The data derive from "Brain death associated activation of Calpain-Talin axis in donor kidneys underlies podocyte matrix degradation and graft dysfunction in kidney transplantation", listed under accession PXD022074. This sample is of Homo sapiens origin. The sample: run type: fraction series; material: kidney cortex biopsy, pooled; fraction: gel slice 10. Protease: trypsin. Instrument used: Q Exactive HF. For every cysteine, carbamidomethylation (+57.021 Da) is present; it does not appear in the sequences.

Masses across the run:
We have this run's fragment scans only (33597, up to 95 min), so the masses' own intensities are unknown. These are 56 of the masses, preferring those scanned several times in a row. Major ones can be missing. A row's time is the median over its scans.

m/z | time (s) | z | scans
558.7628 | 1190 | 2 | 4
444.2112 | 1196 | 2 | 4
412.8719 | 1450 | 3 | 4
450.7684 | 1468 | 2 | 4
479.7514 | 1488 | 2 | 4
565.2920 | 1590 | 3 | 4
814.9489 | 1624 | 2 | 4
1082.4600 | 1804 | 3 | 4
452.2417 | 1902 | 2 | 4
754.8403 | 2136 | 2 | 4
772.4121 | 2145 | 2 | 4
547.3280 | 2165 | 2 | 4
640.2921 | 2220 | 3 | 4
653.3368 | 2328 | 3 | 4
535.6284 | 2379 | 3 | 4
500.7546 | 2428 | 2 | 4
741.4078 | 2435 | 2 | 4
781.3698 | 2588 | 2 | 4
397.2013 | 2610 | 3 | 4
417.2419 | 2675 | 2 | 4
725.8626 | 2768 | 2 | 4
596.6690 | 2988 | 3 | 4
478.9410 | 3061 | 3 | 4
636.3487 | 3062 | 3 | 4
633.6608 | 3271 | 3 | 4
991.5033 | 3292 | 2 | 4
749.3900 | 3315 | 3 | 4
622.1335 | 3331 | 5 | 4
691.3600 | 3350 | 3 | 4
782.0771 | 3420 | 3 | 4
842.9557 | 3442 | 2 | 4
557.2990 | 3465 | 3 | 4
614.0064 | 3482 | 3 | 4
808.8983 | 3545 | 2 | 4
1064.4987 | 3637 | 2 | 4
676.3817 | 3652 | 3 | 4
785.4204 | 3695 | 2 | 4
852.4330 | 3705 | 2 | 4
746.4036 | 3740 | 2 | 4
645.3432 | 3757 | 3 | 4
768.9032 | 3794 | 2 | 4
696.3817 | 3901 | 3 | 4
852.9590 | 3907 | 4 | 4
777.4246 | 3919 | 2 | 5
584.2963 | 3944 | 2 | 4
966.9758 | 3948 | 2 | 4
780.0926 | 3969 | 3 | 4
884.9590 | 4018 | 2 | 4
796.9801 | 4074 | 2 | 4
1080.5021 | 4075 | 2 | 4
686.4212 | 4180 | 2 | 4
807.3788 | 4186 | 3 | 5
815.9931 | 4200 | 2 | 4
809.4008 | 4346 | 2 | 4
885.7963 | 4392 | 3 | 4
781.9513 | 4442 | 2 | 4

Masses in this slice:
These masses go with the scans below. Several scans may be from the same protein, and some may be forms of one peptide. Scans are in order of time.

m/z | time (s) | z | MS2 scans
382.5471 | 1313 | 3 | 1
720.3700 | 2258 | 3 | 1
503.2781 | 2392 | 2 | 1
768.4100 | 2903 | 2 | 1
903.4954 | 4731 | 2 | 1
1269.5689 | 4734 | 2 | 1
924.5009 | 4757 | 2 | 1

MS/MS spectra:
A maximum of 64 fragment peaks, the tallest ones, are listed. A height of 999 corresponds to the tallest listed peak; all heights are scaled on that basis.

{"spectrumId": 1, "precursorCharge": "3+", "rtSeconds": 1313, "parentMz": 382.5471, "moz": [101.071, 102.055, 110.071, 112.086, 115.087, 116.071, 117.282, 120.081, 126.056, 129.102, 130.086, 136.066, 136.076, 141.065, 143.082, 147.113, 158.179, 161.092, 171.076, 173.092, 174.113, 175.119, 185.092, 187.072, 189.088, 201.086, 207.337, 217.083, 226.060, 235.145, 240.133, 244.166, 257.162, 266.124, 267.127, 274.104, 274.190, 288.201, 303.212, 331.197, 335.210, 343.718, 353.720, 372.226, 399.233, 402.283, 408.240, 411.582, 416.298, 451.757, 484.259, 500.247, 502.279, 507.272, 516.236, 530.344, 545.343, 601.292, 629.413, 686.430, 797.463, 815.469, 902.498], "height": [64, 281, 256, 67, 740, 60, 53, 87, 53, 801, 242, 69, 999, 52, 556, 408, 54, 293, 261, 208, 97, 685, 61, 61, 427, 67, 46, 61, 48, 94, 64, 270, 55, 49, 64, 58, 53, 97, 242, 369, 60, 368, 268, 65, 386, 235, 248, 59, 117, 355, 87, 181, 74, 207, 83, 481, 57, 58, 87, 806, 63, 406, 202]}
Identified fragments: {"y1": 175.12, "y2": 303.21, "y3": 402.28, "y4": 530.34, "y5": 629.41, "y6": 686.43, "y6++": 343.72, "y7": 815.47, "y7++": 408.24, "y8": 902.50, "y8++": 451.76, "y9++": 502.28, "b2": 143.08, "y4-NH3++": 257.16, "y6-NH3++": 335.21, "y7-H2O": 797.46, "y7-H2O++": 399.23, "a2": 115.09, "internal TS-CO": 161.09, "internal TS-H2O": 171.08, "internal AT": 173.09, "internal EG": 187.07, "internal TS": 189.09, "internal SE": 217.08, "internal SEG": 274.10, "imm(Q)": 101.07, "imm(E)": 102.06, "imm(R-NH3)": 112.09}
Proposed peptide: AATSEGVQVKR - 0.99

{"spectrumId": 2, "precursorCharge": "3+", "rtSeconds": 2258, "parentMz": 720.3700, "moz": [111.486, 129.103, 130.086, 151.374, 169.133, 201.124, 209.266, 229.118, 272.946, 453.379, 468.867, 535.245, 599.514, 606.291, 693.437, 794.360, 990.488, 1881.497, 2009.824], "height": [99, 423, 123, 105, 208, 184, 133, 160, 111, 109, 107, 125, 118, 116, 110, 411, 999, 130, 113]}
Identified fragments: {"y5": 535.25, "y6": 606.29, "y8": 794.36, "y10": 990.49, "b2": 229.12, "a2": 201.12}
Proposed peptide: EVTKLDNGQALPVTSASSEGR - 0.90

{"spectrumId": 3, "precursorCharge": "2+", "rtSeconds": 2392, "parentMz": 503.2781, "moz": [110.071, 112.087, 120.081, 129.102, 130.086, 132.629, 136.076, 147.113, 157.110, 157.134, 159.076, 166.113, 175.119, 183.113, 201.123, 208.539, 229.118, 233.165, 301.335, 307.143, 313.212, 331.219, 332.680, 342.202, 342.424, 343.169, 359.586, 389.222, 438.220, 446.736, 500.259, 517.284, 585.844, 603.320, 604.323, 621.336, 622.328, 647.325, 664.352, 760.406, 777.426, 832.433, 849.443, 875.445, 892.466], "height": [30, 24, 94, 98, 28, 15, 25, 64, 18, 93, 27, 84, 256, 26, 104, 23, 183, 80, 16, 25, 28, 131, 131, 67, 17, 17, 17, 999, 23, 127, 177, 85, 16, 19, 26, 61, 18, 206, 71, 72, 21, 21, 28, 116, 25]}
Identified fragments: {"y1": 175.12, "y2": 331.22, "y4": 517.28, "y5": 664.35, "y5++": 332.68, "y6++": 389.22, "y7": 892.47, "y7++": 446.74, "b2": 229.12, "b3": 342.20, "y1-H2O": 157.11, "y2-H2O": 313.21, "y4-NH3": 500.26, "y5-NH3": 647.33, "y6-NH3": 760.41, "y7-NH3++": 438.22, "a2": 201.12, "imm(R-NH3)": 112.09, "imm(F)": 120.08}
Proposed peptide: LDLFGERR - 0.99

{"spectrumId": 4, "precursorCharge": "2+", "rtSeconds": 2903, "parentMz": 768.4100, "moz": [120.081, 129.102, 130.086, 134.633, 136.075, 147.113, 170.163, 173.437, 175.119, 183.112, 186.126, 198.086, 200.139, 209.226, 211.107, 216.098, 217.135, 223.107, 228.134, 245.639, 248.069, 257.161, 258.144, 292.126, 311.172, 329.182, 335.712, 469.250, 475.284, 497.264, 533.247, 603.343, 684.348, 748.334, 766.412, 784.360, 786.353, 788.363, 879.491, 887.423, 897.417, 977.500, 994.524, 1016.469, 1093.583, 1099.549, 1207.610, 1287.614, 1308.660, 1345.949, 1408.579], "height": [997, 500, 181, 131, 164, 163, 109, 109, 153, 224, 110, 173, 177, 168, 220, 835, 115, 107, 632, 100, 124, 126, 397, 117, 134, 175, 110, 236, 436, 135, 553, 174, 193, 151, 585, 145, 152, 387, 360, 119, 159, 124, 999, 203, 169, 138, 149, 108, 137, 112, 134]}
Identified fragments: {"y1": 147.11, "y4": 475.28, "y5": 603.34, "y6": 766.41, "y7": 879.49, "y8": 994.52, "y9": 1093.58, "y10": 1207.61, "y11": 1308.66, "b2": 228.13, "b3": 329.18, "y1-H2O": 129.10, "y1-NH3": 130.09, "y2-H2O": 257.16, "y2-NH3": 258.14, "y8-NH3": 977.50, "b2-NH3": 211.11, "b3-H2O": 311.17, "a2": 200.14, "internal NT-H2O": 198.09, "internal NT": 216.10, "internal YQ": 292.13, "imm(Y)": 136.08}
Proposed peptide: LNTNVDLYQSLQK - 0.99

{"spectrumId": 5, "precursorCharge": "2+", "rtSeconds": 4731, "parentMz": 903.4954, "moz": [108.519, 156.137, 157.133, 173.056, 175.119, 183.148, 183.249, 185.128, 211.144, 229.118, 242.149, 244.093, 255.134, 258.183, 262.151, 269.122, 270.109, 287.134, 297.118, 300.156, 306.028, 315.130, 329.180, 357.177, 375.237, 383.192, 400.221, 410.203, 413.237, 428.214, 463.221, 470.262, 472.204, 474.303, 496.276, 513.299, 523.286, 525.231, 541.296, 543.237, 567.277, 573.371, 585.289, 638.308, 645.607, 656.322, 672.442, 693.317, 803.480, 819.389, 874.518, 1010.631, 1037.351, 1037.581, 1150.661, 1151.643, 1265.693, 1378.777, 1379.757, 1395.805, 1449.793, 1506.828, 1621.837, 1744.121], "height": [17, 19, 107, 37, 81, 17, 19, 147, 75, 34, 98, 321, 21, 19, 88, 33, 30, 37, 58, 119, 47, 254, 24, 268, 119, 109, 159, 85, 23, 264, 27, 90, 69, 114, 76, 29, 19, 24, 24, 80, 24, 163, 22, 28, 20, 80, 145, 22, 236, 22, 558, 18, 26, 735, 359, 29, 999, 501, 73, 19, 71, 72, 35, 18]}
Identified fragments: {"y1": 175.12, "y2": 262.15, "y3": 375.24, "y4": 474.30, "y5": 573.37, "y6": 672.44, "y7": 803.48, "y8": 874.52, "y9": 1037.58, "y10": 1150.66, "y11": 1265.69, "y12": 1378.78, "y14": 1506.83, "b2": 185.13, "b3": 300.16, "b4": 357.18, "b5": 428.21, "b6": 541.30, "b7": 656.32, "b5-H2O": 410.20, "b6-H2O": 523.29, "b7-H2O": 638.31, "a2": 157.13, "a4": 329.18, "a5": 400.22, "a6": 513.30, "internal DG": 173.06, "internal ID": 229.12, "internal GAI": 242.15, "internal ADG": 244.09, "internal ADGA": 315.13, "internal AIDL": 413.24, "internal DLYA": 463.22}
Proposed peptide: LADGAIDLYAMVVVLSR - 0.99

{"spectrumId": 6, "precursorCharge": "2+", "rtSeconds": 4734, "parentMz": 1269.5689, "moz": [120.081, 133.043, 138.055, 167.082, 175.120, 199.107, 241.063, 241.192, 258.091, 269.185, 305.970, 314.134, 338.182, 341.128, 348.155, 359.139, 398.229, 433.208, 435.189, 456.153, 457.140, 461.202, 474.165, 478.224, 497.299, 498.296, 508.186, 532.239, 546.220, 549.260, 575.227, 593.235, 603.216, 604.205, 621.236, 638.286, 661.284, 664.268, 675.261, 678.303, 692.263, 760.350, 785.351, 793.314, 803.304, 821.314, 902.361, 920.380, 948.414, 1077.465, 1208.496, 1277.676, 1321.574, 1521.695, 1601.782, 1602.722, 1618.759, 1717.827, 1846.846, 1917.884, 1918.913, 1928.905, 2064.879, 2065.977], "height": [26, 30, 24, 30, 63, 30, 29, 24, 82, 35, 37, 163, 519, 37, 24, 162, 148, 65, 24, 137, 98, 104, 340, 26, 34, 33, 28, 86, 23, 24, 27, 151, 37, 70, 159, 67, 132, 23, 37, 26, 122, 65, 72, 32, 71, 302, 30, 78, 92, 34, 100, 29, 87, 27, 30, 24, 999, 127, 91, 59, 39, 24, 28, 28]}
Identified fragments: {"y1": 175.12, "y2": 338.18, "y5": 638.29, "y6": 785.35, "y7": 948.41, "y8": 1077.47, "y9": 1208.50, "y10": 1321.57, "y12": 1521.70, "y13": 1618.76, "y14": 1717.83, "y15": 1846.85, "y16": 1917.88, "b2": 258.09, "b3": 359.14, "b4": 474.17, "b5": 621.24, "b6": 692.26, "b7": 821.31, "b8": 920.38, "b3-H2O": 341.13, "b4-H2O": 456.15, "b5-H2O": 603.22, "b7-H2O": 803.30, "b8-H2O": 902.36, "a1": 133.04, "a5": 593.24, "a7": 793.31, "internal PT": 199.11, "internal PTD": 314.13, "internal FAE": 348.16, "internal TDFA": 435.19, "internal PTDF": 461.20, "internal PTDFA": 532.24, "internal PTDFAE": 661.28, "imm(F)": 120.08}
Proposed peptide: CPTDFAEVPSILMEYFANDYR - 0.99

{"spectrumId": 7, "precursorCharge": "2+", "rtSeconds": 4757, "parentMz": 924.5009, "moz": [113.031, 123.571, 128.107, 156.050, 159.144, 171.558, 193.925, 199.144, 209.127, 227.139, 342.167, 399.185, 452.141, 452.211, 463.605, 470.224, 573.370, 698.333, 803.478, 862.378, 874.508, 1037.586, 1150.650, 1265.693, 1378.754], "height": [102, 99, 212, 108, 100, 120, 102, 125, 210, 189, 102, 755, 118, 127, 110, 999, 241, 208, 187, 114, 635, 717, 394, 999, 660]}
Against scan 5, the neutral mass is about 42.01 Da heavier. Shared peaks include that scan's y5, y7, y8, y9, y10, y11 and y12. Moved by the same mass: that scan's b2 to 227.14, b3 to 342.17, b4 to 399.19, b5 to 470.22, b7 to 698.33.
Identified fragments: {"y5": 573.37, "y7": 803.48, "y8": 874.51, "y9": 1037.59, "y10": 1150.65, "y11": 1265.69, "y12": 1378.75, "b2": 227.14, "b3": 342.17, "b4": 399.19, "b5": 470.22, "b7": 698.33, "b2-H2O": 209.13, "b5-H2O": 452.21, "a1": 128.11, "a2": 199.14}
Proposed peptide: (+42.01)-LADGAIDLYAMVVVLSR - 0.85

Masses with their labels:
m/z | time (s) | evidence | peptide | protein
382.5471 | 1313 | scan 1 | AATSEGVQVKR | MECP2
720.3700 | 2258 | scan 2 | EVTKLDNGQALPVTSASSEGR | SLC13A2
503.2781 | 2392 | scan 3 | LDLFGERR | MIPEP
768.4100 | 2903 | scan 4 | LNTNVDLYQSLQK | MIPEP
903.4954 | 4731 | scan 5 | LADGAIDLYAMVVVLSR | ACADVL
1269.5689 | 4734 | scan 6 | CPTDFAEVPSILMEYFANDYR | MIPEP
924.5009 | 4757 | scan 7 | (+42.01)-LADGAIDLYAMVVVLSR | ACADVL

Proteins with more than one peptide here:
- Scans 3, 4 and 6: 3 peptides of Mitochondrial intermediate peptidase (MIPEP, Q99797). These scans cover residues 56-63, 152-164 and 518-538 of its 713 residues.